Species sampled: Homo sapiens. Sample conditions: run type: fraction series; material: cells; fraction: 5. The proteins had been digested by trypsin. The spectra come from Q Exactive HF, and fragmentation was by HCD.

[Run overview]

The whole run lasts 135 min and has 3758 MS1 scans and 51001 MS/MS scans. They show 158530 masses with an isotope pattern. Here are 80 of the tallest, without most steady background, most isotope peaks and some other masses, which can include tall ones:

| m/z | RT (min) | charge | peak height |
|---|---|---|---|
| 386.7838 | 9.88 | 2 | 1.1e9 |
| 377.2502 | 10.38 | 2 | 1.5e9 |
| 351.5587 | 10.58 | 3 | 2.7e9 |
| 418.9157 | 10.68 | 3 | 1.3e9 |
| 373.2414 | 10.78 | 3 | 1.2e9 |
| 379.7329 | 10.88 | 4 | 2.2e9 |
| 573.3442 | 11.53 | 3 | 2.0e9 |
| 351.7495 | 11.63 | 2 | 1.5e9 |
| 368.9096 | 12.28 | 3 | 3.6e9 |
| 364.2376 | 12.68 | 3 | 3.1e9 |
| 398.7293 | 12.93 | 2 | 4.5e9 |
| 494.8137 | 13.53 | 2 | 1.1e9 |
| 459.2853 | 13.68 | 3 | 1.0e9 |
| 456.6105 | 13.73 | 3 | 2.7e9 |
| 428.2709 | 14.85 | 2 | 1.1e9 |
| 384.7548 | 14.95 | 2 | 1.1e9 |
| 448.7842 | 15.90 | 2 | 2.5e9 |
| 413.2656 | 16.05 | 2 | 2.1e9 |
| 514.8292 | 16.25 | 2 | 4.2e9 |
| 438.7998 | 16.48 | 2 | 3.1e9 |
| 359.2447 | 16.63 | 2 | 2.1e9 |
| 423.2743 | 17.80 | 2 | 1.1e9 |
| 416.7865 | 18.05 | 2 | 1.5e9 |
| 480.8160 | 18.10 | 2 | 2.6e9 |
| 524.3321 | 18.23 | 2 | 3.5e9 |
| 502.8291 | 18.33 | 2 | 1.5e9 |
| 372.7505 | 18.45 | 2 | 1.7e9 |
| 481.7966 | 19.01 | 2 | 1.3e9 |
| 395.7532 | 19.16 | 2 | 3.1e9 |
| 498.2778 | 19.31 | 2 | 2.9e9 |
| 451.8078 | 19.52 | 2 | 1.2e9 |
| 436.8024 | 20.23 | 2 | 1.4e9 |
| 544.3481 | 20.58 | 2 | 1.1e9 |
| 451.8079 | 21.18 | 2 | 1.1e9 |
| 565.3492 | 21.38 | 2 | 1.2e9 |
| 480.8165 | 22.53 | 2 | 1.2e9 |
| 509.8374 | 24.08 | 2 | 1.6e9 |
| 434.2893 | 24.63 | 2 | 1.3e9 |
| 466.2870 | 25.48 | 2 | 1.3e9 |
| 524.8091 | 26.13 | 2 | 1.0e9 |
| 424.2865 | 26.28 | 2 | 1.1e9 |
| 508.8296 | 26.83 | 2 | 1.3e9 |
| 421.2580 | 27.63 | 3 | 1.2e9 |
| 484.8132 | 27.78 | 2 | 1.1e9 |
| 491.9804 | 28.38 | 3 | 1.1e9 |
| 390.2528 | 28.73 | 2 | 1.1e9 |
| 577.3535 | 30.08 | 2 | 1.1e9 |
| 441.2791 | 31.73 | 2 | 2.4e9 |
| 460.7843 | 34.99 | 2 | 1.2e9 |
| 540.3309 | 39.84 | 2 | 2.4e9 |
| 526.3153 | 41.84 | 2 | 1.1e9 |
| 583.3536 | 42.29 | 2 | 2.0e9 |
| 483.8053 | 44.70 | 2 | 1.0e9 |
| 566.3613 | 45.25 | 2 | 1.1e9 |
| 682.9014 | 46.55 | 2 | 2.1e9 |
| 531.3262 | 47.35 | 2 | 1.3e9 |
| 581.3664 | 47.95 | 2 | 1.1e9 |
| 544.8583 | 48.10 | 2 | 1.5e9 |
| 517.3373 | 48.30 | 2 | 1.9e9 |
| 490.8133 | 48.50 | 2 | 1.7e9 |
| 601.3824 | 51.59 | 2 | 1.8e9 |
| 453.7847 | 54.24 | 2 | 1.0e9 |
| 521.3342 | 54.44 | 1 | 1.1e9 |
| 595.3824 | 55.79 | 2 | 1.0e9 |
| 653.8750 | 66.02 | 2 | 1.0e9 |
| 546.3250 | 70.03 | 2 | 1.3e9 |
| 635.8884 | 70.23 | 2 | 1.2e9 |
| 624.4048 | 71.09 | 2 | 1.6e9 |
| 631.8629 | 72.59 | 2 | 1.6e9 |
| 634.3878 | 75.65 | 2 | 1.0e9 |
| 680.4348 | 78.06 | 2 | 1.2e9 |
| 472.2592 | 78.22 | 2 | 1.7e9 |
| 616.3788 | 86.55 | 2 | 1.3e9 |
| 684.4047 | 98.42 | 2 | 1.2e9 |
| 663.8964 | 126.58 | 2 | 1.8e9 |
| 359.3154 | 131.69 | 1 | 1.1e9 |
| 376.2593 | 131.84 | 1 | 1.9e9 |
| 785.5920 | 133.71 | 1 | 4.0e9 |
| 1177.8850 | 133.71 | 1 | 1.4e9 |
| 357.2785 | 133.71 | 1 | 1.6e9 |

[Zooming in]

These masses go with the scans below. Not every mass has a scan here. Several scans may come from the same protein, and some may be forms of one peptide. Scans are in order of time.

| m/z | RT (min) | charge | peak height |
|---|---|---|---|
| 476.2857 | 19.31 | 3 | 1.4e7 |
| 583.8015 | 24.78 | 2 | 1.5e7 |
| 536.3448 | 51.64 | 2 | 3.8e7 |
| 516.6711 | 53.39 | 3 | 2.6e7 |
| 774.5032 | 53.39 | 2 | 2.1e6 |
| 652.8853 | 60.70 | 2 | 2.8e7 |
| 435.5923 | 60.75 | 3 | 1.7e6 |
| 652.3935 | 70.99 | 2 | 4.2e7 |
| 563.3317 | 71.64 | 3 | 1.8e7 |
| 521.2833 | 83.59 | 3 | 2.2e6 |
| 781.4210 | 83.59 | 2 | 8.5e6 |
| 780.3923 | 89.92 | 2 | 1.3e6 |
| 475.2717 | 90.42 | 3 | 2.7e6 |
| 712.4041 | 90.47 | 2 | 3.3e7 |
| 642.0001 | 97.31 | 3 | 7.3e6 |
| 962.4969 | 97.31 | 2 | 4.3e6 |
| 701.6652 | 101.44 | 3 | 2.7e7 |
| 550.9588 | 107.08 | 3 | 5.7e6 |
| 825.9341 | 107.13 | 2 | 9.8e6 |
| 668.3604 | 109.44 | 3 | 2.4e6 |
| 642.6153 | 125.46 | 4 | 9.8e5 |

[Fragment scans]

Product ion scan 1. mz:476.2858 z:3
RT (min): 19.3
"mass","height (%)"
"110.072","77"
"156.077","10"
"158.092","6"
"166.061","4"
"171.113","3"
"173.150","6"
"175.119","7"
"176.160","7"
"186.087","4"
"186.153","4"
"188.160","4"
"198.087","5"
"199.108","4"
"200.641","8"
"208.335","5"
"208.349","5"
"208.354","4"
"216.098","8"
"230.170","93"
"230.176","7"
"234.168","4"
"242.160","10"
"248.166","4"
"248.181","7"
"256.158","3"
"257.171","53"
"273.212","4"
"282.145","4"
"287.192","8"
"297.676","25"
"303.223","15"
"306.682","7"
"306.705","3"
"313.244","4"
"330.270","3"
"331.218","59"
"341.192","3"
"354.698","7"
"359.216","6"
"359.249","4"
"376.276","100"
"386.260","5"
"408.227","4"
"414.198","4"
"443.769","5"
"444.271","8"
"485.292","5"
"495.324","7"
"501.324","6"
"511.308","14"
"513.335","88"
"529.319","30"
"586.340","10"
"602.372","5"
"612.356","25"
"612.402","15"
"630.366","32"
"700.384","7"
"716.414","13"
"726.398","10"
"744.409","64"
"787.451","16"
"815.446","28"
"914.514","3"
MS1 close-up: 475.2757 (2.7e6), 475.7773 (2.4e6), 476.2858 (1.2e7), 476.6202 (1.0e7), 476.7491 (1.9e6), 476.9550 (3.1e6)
Rank 1: [TMT6plex]-TPTTNAVHK[TMT6plex]
Probability correct: 0.99
Assigned peaks: y1 376.276 | y2 513.335 | y2++ 257.171 | y3 612.402 | y3++ 306.705 | b1 331.218 | b3 529.319 | b4 630.366 | b5 744.409 | b6 815.446 | b7 914.514 | y1-NH3 359.249 | y2-H2O 495.324 | b3-H2O 511.308 | b4-H2O 612.356 | b5-H2O 726.398 | a1 303.223 | a3 501.324 | a4 602.372 | a5 716.414 | a6 787.451 | int. NA-CO 158.092 | int. AV 171.113 | int. NA 186.087 | int. TN-H2O 198.087 | int. PT 199.108 | int. TN 216.098 | int. PTTN 414.198 | imm. H 110.072 | whole tag 230.170

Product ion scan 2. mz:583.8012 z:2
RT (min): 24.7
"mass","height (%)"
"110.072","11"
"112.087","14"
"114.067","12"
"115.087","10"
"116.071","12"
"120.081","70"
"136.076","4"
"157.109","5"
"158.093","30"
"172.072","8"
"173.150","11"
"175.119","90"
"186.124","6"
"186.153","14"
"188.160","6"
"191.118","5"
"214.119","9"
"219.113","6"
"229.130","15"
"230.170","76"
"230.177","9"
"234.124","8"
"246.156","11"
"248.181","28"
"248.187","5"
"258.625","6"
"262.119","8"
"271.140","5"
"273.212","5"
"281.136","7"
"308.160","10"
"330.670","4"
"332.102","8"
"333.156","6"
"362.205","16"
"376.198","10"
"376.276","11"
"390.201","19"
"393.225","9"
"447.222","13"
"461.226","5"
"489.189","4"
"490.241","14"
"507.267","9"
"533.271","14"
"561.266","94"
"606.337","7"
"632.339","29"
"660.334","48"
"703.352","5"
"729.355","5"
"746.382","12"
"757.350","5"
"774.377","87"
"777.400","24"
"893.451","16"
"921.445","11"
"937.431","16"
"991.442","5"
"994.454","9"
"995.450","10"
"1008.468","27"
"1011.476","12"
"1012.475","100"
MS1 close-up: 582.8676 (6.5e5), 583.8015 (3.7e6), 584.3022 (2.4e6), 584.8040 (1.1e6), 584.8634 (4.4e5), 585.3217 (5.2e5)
Rank 1: [TMT6plex]-C[Carbamidomethyl]GNVNFAR
Probability correct: 0.99
Assigned peaks: y1 175.119 | y2 246.156 | y3 393.225 | y4 507.267 | y5 606.337 | y7 777.400 | b1 390.201 | b2 447.222 | b3 561.266 | b4 660.334 | b5 774.377 | b6 921.445 | y1-H2O 157.109 | y1-NH3 158.093 | y2-NH3 229.130 | y3-NH3 376.198 | y4-NH3 490.241 | y6-NH3 703.352 | b5-NH3 757.350 | a1 362.205 | a3 533.271 | a4 632.339 | a5 746.382 | a6 893.451 | int. GN 172.072 | int. NV-CO 186.124 | int. FA-CO 191.118 | int. NV 214.119 | int. FA 219.113 | int. NF-CO 234.124 | int. NF 262.119 | int. GNV 271.140 | int. NFA 333.156 | imm. R-NH3 112.087 | imm. F 120.081 | whole tag 230.170

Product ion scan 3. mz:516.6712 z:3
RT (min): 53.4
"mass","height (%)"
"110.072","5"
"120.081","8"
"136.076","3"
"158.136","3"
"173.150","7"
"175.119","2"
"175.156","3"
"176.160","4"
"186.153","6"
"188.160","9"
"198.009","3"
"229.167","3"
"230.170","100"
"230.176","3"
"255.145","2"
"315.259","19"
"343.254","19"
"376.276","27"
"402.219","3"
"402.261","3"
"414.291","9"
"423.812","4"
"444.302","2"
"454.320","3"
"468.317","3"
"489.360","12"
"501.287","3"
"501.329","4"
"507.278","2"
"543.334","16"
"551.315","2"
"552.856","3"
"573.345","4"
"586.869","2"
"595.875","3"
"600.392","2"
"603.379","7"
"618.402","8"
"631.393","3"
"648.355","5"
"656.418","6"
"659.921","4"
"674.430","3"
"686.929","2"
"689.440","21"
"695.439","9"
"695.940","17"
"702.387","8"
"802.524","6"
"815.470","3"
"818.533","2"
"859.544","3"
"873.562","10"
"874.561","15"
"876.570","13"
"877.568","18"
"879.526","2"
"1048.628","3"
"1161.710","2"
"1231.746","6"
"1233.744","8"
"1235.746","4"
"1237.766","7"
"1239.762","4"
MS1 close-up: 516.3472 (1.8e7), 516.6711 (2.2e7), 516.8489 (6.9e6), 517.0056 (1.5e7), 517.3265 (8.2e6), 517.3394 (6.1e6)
Rank 1: [TMT6plex]-LTEELK[TMT6plex]K[TMT6plex]
Probability correct: 0.95
Assigned peaks: y1 376.276 | y3++ 423.812 | y5++ 552.856 | y6++ 603.379 | b1 343.254 | b2 444.302 | b3 573.345 | b4 702.387 | b5 815.470 | b6++ 586.869 | a1 315.259 | whole tag 230.170

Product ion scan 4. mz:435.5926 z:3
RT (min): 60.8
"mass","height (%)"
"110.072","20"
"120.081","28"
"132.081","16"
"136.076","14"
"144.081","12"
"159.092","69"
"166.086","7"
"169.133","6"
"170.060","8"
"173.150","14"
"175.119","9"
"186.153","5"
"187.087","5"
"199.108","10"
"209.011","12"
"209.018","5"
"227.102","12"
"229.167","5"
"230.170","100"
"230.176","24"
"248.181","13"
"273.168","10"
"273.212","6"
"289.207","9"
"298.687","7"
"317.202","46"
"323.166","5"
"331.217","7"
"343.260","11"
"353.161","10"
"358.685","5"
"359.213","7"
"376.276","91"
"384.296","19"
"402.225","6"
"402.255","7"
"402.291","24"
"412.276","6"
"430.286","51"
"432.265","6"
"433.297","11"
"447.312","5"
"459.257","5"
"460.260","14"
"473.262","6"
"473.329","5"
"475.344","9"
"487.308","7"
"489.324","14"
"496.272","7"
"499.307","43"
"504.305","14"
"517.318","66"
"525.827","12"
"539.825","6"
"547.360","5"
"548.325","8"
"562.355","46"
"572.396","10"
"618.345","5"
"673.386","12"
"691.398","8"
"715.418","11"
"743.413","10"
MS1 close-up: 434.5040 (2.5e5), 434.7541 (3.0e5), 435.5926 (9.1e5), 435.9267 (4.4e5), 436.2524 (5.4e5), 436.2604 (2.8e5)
Rank 1: [TMT6plex]-SISPEWK[TMT6plex]
Probability correct: 0.99
Assigned peaks: y1 376.276 | y2 562.355 | y3 691.398 | b1 317.202 | b2 430.286 | b3 517.318 | b5 743.413 | y2-NH3++ 273.168 | y3-H2O 673.386 | b2-H2O 412.276 | b3-H2O 499.307 | a1 289.207 | a2 402.291 | a3 489.324 | a5 715.418 | int. PE-CO 199.108 | int. PE 227.102 | imm. W 159.092 | whole tag 230.170

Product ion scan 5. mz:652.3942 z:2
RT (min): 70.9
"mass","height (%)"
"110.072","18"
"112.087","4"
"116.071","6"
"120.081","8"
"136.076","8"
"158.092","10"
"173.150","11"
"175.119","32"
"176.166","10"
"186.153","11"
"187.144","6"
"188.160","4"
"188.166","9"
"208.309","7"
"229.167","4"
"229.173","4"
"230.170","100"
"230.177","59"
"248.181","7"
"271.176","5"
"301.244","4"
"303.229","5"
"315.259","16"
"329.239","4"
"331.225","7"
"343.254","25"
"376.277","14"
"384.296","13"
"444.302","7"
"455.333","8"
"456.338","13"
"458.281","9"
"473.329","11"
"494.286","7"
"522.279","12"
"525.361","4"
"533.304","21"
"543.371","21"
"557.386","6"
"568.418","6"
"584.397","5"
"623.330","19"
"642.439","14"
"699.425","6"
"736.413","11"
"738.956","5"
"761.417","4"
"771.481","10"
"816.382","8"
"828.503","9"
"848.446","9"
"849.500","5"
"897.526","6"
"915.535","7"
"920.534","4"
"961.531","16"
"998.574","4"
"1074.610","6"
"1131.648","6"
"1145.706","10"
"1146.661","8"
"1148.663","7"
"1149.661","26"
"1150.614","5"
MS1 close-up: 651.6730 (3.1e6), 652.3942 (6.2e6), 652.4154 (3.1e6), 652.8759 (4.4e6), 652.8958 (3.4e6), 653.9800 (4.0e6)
Rank 1: [TMT6plex]-LLSVEGSTLR
Probability correct: 0.99
Assigned peaks: y1 175.119 | y5 533.304 | y7 761.417 | y8 848.446 | y9 961.531 | b1 343.254 | b2 456.338 | b3 543.371 | b4 642.439 | b5 771.481 | b6 828.503 | b7 915.535 | y1-NH3 158.092 | y2-NH3 271.176 | b3-H2O 525.361 | b7-H2O 897.526 | b8-H2O 998.574 | a1 315.259 | imm. R-NH3 112.087 | whole tag 230.170

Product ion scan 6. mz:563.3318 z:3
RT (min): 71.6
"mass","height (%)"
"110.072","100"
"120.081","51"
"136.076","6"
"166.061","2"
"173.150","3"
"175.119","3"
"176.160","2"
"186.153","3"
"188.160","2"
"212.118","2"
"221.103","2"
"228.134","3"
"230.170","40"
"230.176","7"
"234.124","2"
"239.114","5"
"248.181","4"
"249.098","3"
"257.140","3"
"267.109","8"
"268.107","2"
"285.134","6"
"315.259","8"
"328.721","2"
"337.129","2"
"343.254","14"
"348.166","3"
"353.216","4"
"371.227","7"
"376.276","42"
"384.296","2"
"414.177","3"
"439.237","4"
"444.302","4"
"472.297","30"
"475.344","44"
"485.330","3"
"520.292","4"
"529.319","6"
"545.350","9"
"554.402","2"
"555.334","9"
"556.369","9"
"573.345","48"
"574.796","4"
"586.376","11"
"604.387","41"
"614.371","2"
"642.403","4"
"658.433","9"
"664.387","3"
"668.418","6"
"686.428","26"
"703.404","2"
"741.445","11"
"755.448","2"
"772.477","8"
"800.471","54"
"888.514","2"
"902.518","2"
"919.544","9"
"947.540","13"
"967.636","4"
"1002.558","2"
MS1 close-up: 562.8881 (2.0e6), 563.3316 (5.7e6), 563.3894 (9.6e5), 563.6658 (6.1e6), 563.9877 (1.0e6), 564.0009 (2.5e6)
Rank 1: [TMT6plex]-IETINFHEVK[TMT6plex]
Probability correct: 0.99
Assigned peaks: y1 376.276 | y2 475.344 | y3 604.387 | y4 741.445 | y4++ 371.227 | y5 888.514 | y6 1002.558 | b1 343.254 | b2 472.297 | b3 573.345 | b4 686.428 | b5 800.471 | b6 947.540 | y3-H2O 586.376 | b3-H2O 555.334 | b4-H2O 668.418 | a1 315.259 | a2 444.302 | a3 545.350 | a4 658.433 | a5 772.477 | a6 919.544 | int. IN 228.134 | int. HE-CO 239.114 | int. HE-H2O 249.098 | int. FH-CO 257.140 | int. HE 267.109 | int. FH 285.134 | int. FHE 414.177 | imm. H 110.072 | imm. F 120.081 | whole tag 230.170

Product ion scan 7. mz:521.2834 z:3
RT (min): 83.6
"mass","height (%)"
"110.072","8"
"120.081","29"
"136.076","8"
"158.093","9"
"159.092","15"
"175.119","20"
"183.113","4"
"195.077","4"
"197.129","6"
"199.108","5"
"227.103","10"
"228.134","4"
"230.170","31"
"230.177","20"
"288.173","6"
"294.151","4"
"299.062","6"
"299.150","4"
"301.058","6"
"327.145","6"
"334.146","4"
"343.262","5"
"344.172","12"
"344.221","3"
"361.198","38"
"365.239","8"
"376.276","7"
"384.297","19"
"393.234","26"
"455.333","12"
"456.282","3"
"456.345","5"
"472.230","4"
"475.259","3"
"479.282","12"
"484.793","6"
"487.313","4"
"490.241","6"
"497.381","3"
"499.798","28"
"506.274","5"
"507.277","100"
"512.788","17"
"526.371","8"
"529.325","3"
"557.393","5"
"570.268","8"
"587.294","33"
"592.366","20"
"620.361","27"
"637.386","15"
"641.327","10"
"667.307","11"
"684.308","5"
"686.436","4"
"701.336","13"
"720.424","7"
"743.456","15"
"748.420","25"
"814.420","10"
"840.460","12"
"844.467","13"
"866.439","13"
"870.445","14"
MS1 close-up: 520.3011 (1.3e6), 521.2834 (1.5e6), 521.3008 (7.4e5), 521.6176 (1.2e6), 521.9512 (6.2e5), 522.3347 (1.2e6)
Rank 1: [TMT6plex]-YNLQLNPEWR
Probability correct: 0.99
Assigned peaks: y1 175.119 | y2 361.198 | y3 490.241 | y4 587.294 | y4++ 294.151 | y5 701.336 | y6 814.420 | b1 393.234 | b2 507.277 | b3 620.361 | b4 748.420 | y1-NH3 158.093 | y2-NH3 344.172 | y3-H2O 472.230 | y4-NH3 570.268 | y5-NH3 684.308 | a1 365.239 | a2 479.282 | a3 592.366 | a4 720.424 | int. PE-CO 199.108 | int. PE 227.103 | int. NL 228.134 | imm. Y 136.076 | imm. W 159.092 | whole tag 230.170

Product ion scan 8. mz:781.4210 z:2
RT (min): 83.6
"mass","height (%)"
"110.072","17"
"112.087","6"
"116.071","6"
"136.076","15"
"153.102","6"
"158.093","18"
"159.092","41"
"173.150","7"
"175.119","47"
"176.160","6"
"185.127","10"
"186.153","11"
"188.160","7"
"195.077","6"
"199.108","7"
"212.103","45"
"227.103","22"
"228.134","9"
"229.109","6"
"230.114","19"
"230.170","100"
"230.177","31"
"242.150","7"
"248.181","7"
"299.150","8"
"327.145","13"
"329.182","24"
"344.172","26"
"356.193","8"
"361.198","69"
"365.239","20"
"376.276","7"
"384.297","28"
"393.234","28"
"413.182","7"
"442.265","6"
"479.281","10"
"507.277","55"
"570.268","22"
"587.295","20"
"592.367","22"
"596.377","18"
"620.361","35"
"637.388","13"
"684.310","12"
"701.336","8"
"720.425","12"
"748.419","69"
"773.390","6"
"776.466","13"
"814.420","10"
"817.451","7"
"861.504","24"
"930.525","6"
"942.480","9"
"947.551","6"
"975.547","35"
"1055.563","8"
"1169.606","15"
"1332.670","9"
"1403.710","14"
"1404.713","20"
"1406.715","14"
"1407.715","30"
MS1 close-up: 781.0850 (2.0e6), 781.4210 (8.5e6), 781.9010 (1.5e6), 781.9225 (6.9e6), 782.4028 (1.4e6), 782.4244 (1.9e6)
The same neutral mass as scan 7, in a different charge state and at about the same time. Recurring here: scan 7's b2, b3, b4, y1, y2, y4, y5 and y6.
Rank 1: [TMT6plex]-YNLQLNPEWR
Probability correct: 0.99
Assigned peaks: y1 175.119 | y2 361.198 | y4 587.295 | y5 701.336 | y6 814.420 | y7 942.480 | y8 1055.563 | y9 1169.606 | b1 393.234 | b2 507.277 | b3 620.361 | b4 748.419 | b5 861.504 | b6 975.547 | y1-NH3 158.093 | y2-NH3 344.172 | y4-NH3 570.268 | y5-NH3 684.310 | a1 365.239 | a2 479.281 | a3 592.367 | a4 720.425 | a6 947.551 | int. PE-CO 199.108 | int. NP 212.103 | int. PE 227.103 | int. NL 228.134 | int. LQ 242.150 | int. NLQ 356.193 | int. PEW 413.182 | imm. R-NH3 112.087 | imm. Y 136.076 | imm. W 159.092 | whole tag 230.170

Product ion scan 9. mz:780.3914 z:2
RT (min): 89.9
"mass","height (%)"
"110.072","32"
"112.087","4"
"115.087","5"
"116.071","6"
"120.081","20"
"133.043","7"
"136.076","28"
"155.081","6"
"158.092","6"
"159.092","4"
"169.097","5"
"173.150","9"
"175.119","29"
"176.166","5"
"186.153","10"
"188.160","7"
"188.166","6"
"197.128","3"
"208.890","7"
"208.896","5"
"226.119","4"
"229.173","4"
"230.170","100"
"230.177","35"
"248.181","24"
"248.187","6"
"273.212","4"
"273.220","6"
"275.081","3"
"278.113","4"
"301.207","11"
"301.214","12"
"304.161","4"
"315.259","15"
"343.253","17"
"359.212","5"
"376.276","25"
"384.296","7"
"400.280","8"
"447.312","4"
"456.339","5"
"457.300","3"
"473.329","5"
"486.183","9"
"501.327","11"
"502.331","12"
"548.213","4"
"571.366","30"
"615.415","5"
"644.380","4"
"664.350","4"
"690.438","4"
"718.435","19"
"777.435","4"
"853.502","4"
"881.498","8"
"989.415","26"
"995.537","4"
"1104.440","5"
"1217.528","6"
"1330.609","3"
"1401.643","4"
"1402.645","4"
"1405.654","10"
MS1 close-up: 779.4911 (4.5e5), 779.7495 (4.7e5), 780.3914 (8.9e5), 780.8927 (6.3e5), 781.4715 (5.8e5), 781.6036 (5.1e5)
Rank 1: [TMT6plex]-LLDFYNC[Carbamidomethyl]TER
Probability correct: 0.99
Assigned peaks: y1 175.119 | y2 304.161 | y7 989.415 | y8 1104.440 | y9 1217.528 | b1 343.253 | b2 456.339 | b3 571.366 | b4 718.435 | b5 881.498 | b6 995.537 | y1-NH3 158.092 | y4-NH3 548.213 | a1 315.259 | a4 690.438 | a5 853.502 | imm. R-NH3 112.087 | imm. F 120.081 | imm. C(cam) 133.043 | imm. Y 136.076 | whole tag 230.170

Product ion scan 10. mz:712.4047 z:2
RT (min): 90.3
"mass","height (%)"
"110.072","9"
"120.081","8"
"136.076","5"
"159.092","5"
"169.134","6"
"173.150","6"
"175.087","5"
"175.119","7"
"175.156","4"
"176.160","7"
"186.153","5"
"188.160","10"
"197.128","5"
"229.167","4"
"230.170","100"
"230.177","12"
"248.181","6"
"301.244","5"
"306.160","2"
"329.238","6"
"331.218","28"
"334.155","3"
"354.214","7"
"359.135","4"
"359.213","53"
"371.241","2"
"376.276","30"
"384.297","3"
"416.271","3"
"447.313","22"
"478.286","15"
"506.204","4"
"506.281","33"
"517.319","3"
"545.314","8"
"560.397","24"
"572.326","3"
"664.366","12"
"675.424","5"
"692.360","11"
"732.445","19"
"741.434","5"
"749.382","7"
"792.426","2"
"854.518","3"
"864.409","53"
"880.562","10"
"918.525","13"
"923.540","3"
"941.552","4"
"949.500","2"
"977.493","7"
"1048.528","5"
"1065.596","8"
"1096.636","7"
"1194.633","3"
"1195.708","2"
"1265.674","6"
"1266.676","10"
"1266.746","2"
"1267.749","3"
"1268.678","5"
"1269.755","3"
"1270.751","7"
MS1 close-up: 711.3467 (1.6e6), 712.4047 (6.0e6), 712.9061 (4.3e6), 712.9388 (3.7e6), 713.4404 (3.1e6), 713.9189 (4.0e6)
Rank 1: [TMT6plex]-EFWGDIAK[TMT6plex]
Probability correct: 0.99
Assigned peaks: y1 376.276 | y2 447.313 | y3 560.397 | y4 675.424 | y5 732.445 | y6 918.525 | y7 1065.596 | b1 359.213 | b2 506.281 | b3 692.360 | b4 749.382 | b5 864.409 | b6 977.493 | b7 1048.528 | a1 331.218 | a2 478.286 | a3 664.366 | a6 949.500 | int. FW-CO 306.160 | int. FW 334.155 | int. WGD 359.135 | int. FWGD 506.204 | imm. F 120.081 | imm. W 159.092 | whole tag 230.170

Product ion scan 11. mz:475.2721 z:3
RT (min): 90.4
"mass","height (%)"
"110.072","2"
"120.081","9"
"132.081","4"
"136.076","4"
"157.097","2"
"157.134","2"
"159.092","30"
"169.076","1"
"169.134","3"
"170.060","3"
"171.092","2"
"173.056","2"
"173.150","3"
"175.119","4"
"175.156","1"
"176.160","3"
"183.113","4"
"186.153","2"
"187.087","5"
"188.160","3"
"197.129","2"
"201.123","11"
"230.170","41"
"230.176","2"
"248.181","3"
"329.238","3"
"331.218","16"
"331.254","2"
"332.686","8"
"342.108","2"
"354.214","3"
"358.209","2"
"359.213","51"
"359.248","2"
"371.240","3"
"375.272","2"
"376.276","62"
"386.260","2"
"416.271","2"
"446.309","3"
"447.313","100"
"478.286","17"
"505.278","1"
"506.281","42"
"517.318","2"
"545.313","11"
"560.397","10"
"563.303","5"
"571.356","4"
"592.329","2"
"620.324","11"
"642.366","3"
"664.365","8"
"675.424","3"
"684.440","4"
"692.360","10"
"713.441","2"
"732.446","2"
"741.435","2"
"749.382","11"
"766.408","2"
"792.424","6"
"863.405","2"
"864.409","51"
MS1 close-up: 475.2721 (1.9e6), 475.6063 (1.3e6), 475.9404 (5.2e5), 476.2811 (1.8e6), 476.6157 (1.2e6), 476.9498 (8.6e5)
The same neutral mass as scan 10, at another charge and at about the same time. Shared peaks include that scan's b3, b4, b5, y1, y2, y3, y4 and y5.
Rank 1: [TMT6plex]-EFWGDIAK[TMT6plex]
Probability correct: 0.99
Assigned peaks: y1 376.276 | y2 447.313 | y3 560.397 | y4 675.424 | y5 732.446 | b1 359.213 | b2 506.281 | b3 692.360 | b4 749.382 | b5 864.409 | y1-NH3 359.248 | y5-NH3++ 358.209 | a1 331.218 | a2 478.286 | a3 664.365 | int. GD 173.056 | imm. F 120.081 | imm. W 159.092 | whole tag 230.170

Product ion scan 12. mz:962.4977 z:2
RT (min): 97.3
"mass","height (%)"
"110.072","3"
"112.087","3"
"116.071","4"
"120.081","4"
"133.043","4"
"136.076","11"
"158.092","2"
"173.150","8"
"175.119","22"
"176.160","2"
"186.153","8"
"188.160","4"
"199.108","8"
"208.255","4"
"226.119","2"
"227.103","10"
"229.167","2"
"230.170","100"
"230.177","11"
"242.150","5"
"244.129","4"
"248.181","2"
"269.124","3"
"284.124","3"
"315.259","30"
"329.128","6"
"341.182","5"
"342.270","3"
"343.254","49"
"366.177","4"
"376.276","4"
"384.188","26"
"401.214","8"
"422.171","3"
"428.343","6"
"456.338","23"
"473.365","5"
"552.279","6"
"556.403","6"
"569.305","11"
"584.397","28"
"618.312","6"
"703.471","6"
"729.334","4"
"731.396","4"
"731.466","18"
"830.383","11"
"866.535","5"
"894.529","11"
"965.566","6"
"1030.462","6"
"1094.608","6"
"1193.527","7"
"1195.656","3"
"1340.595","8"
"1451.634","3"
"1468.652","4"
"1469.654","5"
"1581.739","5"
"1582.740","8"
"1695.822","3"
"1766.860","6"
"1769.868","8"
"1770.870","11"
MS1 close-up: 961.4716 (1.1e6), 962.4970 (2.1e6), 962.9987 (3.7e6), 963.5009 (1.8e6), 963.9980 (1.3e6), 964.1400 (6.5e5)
Rank 1: [TMT6plex]-LLQFYAETC[Carbamidomethyl]PAPER
Probability correct: 0.99
Assigned peaks: y1 175.119 | y3 401.214 | y5 569.305 | y6 729.334 | y7 830.383 | y9 1030.462 | y10 1193.527 | y11 1340.595 | y12 1468.652 | y13 1581.739 | b1 343.254 | b2 456.338 | b3 584.397 | b4 731.466 | b5 894.529 | b6 965.566 | b7 1094.608 | b8 1195.656 | y1-NH3 158.092 | y3-NH3 384.188 | y5-NH3 552.279 | y12-NH3 1451.634 | a1 315.259 | a2 428.343 | a3 556.403 | a4 703.471 | a5 866.535 | int. PE-CO 199.108 | int. PE 227.103 | int. LQ 242.150 | int. C[Carbamidomethyl]PA 329.128 | imm. R-NH3 112.087 | imm. F 120.081 | imm. C(cam) 133.043 | imm. Y 136.076 | whole tag 230.170 | y12 M+1 1469.654 | y13 M+1 1582.740

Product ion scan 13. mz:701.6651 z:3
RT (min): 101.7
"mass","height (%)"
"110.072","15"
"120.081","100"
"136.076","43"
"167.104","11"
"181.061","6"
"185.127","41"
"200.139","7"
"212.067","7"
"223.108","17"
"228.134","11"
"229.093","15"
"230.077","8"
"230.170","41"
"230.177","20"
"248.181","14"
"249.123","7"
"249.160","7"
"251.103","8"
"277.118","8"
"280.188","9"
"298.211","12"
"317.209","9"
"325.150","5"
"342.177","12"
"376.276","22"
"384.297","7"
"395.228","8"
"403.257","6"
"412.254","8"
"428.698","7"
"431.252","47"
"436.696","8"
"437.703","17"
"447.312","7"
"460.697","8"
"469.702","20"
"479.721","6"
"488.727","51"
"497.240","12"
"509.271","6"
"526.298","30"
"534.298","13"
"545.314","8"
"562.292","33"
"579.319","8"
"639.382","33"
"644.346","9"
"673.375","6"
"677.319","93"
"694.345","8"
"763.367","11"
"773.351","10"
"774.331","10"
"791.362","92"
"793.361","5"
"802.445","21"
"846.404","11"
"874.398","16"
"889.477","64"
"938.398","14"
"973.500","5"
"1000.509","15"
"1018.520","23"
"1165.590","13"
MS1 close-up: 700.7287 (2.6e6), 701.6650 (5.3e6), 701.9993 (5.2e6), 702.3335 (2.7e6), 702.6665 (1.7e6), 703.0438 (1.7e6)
Rank 1: no peptide assigned

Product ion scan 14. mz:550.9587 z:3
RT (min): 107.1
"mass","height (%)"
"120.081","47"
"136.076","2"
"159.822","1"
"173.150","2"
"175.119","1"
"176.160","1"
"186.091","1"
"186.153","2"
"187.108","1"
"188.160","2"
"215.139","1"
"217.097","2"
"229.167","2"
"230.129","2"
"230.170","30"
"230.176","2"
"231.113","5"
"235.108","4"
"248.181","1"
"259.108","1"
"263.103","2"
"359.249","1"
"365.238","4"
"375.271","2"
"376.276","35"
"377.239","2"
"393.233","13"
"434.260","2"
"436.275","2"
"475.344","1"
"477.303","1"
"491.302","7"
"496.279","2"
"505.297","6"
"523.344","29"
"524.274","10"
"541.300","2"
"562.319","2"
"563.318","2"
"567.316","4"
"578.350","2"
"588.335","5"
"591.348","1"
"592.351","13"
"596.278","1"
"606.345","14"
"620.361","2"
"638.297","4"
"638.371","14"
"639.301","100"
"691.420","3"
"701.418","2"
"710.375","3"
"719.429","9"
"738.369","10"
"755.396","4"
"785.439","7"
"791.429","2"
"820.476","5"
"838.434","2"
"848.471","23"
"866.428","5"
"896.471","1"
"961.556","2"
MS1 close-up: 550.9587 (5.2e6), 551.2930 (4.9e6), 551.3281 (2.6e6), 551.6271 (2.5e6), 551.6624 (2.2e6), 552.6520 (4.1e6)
Rank 1: [TMT6plex]-YMDVQFDFK[TMT6plex]
Probability correct: 0.99
Assigned peaks: y1 376.276 | y2 523.344 | y3 638.371 | y4 785.439 | b1 393.233 | b2 524.274 | b3 639.301 | b4 738.369 | b5 866.428 | y1-NH3 359.249 | y3-H2O 620.361 | y5-NH3 896.471 | a1 365.238 | a2 496.279 | a4 710.375 | a5 838.434 | int. FD-CO 235.108 | int. FD 263.103 | imm. F 120.081 | imm. Y 136.076 | whole tag 230.170
Likely also present: [TMT6plex]-FGATLEIVTDK[TMT6plex], charge 3, m/z 551.33; its peaks: b2 434.260 | y2 491.302 | b3 505.297 | y3 592.351 | b4 606.345 | y4 691.420 | b5 719.429 | b6 848.471 | b7 961.556

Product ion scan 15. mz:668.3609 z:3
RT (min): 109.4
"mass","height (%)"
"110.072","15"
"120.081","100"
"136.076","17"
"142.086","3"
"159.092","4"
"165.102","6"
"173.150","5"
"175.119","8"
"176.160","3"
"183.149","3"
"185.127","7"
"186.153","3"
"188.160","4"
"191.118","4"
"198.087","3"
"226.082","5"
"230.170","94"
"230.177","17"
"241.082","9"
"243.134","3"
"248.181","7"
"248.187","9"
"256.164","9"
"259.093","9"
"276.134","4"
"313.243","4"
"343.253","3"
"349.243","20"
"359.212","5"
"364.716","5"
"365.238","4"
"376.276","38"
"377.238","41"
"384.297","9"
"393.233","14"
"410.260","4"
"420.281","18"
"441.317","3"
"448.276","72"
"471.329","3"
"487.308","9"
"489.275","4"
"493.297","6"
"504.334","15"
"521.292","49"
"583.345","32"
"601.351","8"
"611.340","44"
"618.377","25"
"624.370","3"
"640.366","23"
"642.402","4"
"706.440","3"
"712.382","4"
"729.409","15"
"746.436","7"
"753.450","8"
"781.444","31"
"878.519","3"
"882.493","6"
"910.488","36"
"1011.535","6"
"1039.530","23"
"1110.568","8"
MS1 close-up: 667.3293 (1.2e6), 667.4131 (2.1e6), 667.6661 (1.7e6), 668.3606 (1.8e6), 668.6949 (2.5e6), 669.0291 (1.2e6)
Rank 1: [TMT6plex]-YQFIEEAFQNQK[TMT6plex]
Probability correct: 0.50
Not ruled out: [TMT6plex]-YQFLEEAFQNQK[TMT6plex], probability 0.50
Leucine and isoleucine cannot be told apart here.
Assigned peaks, assuming the first: y1 376.276 | y2 504.334 | y3 618.377 | y4 746.436 | b1 393.233 | b2 521.292 | b4 781.444 | b5 910.488 | b6 1039.530 | b7 1110.568 | y2-NH3 487.308 | y3-NH3 601.351 | y4-NH3 729.409 | a1 365.238 | a2 493.297 | a3 640.366 | a4 753.450 | a5 882.493 | a6 1011.535 | int. EE-H2O 241.082 | int. IE 243.134 | int. EE 259.093 | int. QF 276.134 | imm. F 120.081 | imm. Y 136.076 | whole tag 230.170

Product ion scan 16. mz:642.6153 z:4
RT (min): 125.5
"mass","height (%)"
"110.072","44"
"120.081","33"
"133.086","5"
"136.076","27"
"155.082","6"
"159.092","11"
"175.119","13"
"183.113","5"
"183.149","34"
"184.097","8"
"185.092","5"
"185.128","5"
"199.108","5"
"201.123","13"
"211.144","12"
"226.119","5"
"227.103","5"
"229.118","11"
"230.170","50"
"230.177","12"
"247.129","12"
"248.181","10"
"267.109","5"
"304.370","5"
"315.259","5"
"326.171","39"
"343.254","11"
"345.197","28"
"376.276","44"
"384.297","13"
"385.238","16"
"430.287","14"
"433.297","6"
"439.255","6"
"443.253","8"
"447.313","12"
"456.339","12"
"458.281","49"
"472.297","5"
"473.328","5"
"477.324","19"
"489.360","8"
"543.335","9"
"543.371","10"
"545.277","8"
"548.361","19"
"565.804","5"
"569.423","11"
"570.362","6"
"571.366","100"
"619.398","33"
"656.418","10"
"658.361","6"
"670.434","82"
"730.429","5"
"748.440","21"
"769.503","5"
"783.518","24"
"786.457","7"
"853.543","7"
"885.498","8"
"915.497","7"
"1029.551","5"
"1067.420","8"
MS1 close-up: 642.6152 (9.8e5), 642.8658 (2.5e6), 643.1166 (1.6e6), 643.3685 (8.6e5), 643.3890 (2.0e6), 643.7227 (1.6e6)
Rank 1: [TMT6plex]-DILVLPLDLTDTGSHEAATK[TMT6plex]
Probability correct: 0.99
Assigned peaks: y1 376.276 | y2 477.324 | y3 548.361 | y4 619.398 | y5 748.440 | y6 885.498 | y6++ 443.253 | y8 1029.551 | y9++ 565.804 | b1 345.197 | b2 458.281 | b3 571.366 | b4 670.434 | b5 783.518 | y5-H2O 730.429 | a2 430.287 | a3 543.371 | int. LP-CO 183.149 | int. LD-CO 201.123 | int. LP 211.144 | int. LD 229.118 | int. HE 267.109 | int. PLD 326.171 | int. LPLD 439.255 | imm. H 110.072 | whole tag 230.170

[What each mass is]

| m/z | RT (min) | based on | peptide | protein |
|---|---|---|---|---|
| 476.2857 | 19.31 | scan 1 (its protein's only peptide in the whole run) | [TMT6plex]-TPTTNAVHK[TMT6plex] | MTARC1 (rests on one peptide) |
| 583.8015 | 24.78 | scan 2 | [TMT6plex]-C[Carbamidomethyl]GNVNFAR | ZRANB2 |
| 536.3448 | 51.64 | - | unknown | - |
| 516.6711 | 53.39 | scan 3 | [TMT6plex]-LTEELK[TMT6plex]K[TMT6plex] | ACSS2 (or a close relative) |
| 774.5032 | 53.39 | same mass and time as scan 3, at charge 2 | [TMT6plex]-LTEELK[TMT6plex]K[TMT6plex] | ACSS2 (or a close relative) |
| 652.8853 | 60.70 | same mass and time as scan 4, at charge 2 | [TMT6plex]-SISPEWK[TMT6plex] | MYO1C |
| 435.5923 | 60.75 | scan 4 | [TMT6plex]-SISPEWK[TMT6plex] | MYO1C |
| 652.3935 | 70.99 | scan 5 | [TMT6plex]-LLSVEGSTLR | MYO1C |
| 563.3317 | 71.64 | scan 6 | [TMT6plex]-IETINFHEVK[TMT6plex] | CPSF3 |
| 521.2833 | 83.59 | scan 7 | [TMT6plex]-YNLQLNPEWR | PIH1D1 |
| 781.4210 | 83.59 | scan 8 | [TMT6plex]-YNLQLNPEWR | PIH1D1 |
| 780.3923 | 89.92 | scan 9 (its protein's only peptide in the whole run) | [TMT6plex]-LLDFYNC[Carbamidomethyl]TER | DNMBP (rests on one peptide) |
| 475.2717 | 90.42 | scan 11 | [TMT6plex]-EFWGDIAK[TMT6plex] | ACSS2 |
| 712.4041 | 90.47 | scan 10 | [TMT6plex]-EFWGDIAK[TMT6plex] | ACSS2 |
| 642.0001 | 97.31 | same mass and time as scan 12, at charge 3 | [TMT6plex]-LLQFYAETC[Carbamidomethyl]PAPER | MYO1C |
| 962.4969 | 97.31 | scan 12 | [TMT6plex]-LLQFYAETC[Carbamidomethyl]PAPER | MYO1C |
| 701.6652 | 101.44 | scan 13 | unknown | - |
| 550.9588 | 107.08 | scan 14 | [TMT6plex]-YMDVQFDFK[TMT6plex] | MYO1C |
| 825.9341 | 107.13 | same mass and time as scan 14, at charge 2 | [TMT6plex]-YMDVQFDFK[TMT6plex] | MYO1C |
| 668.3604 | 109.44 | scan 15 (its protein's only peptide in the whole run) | [TMT6plex]-YQFIEEAFQNQK[TMT6plex] (I or L uncertain) | TRIM33 (or a close relative) (rests on one peptide) |
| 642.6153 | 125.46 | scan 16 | [TMT6plex]-DILVLPLDLTDTGSHEAATK[TMT6plex] | DHRS7 |

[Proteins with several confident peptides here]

- Scans 3, 10 and 11: 2 peptides of Acetyl-coenzyme A synthetase, cytoplasmic (ACSS2, Q9NR19). These scans cover residues 60-67 and 627-633 of its 701 residues. 1 of the peptides could also come from a close relative.
- Scans 4, 5, 12 and 14: 4 peptides of Unconventional myosin-Ic (MYO1C, O00159). These scans cover residues 153-166, 201-209, 341-350 and 862-868 of its 1063 residues.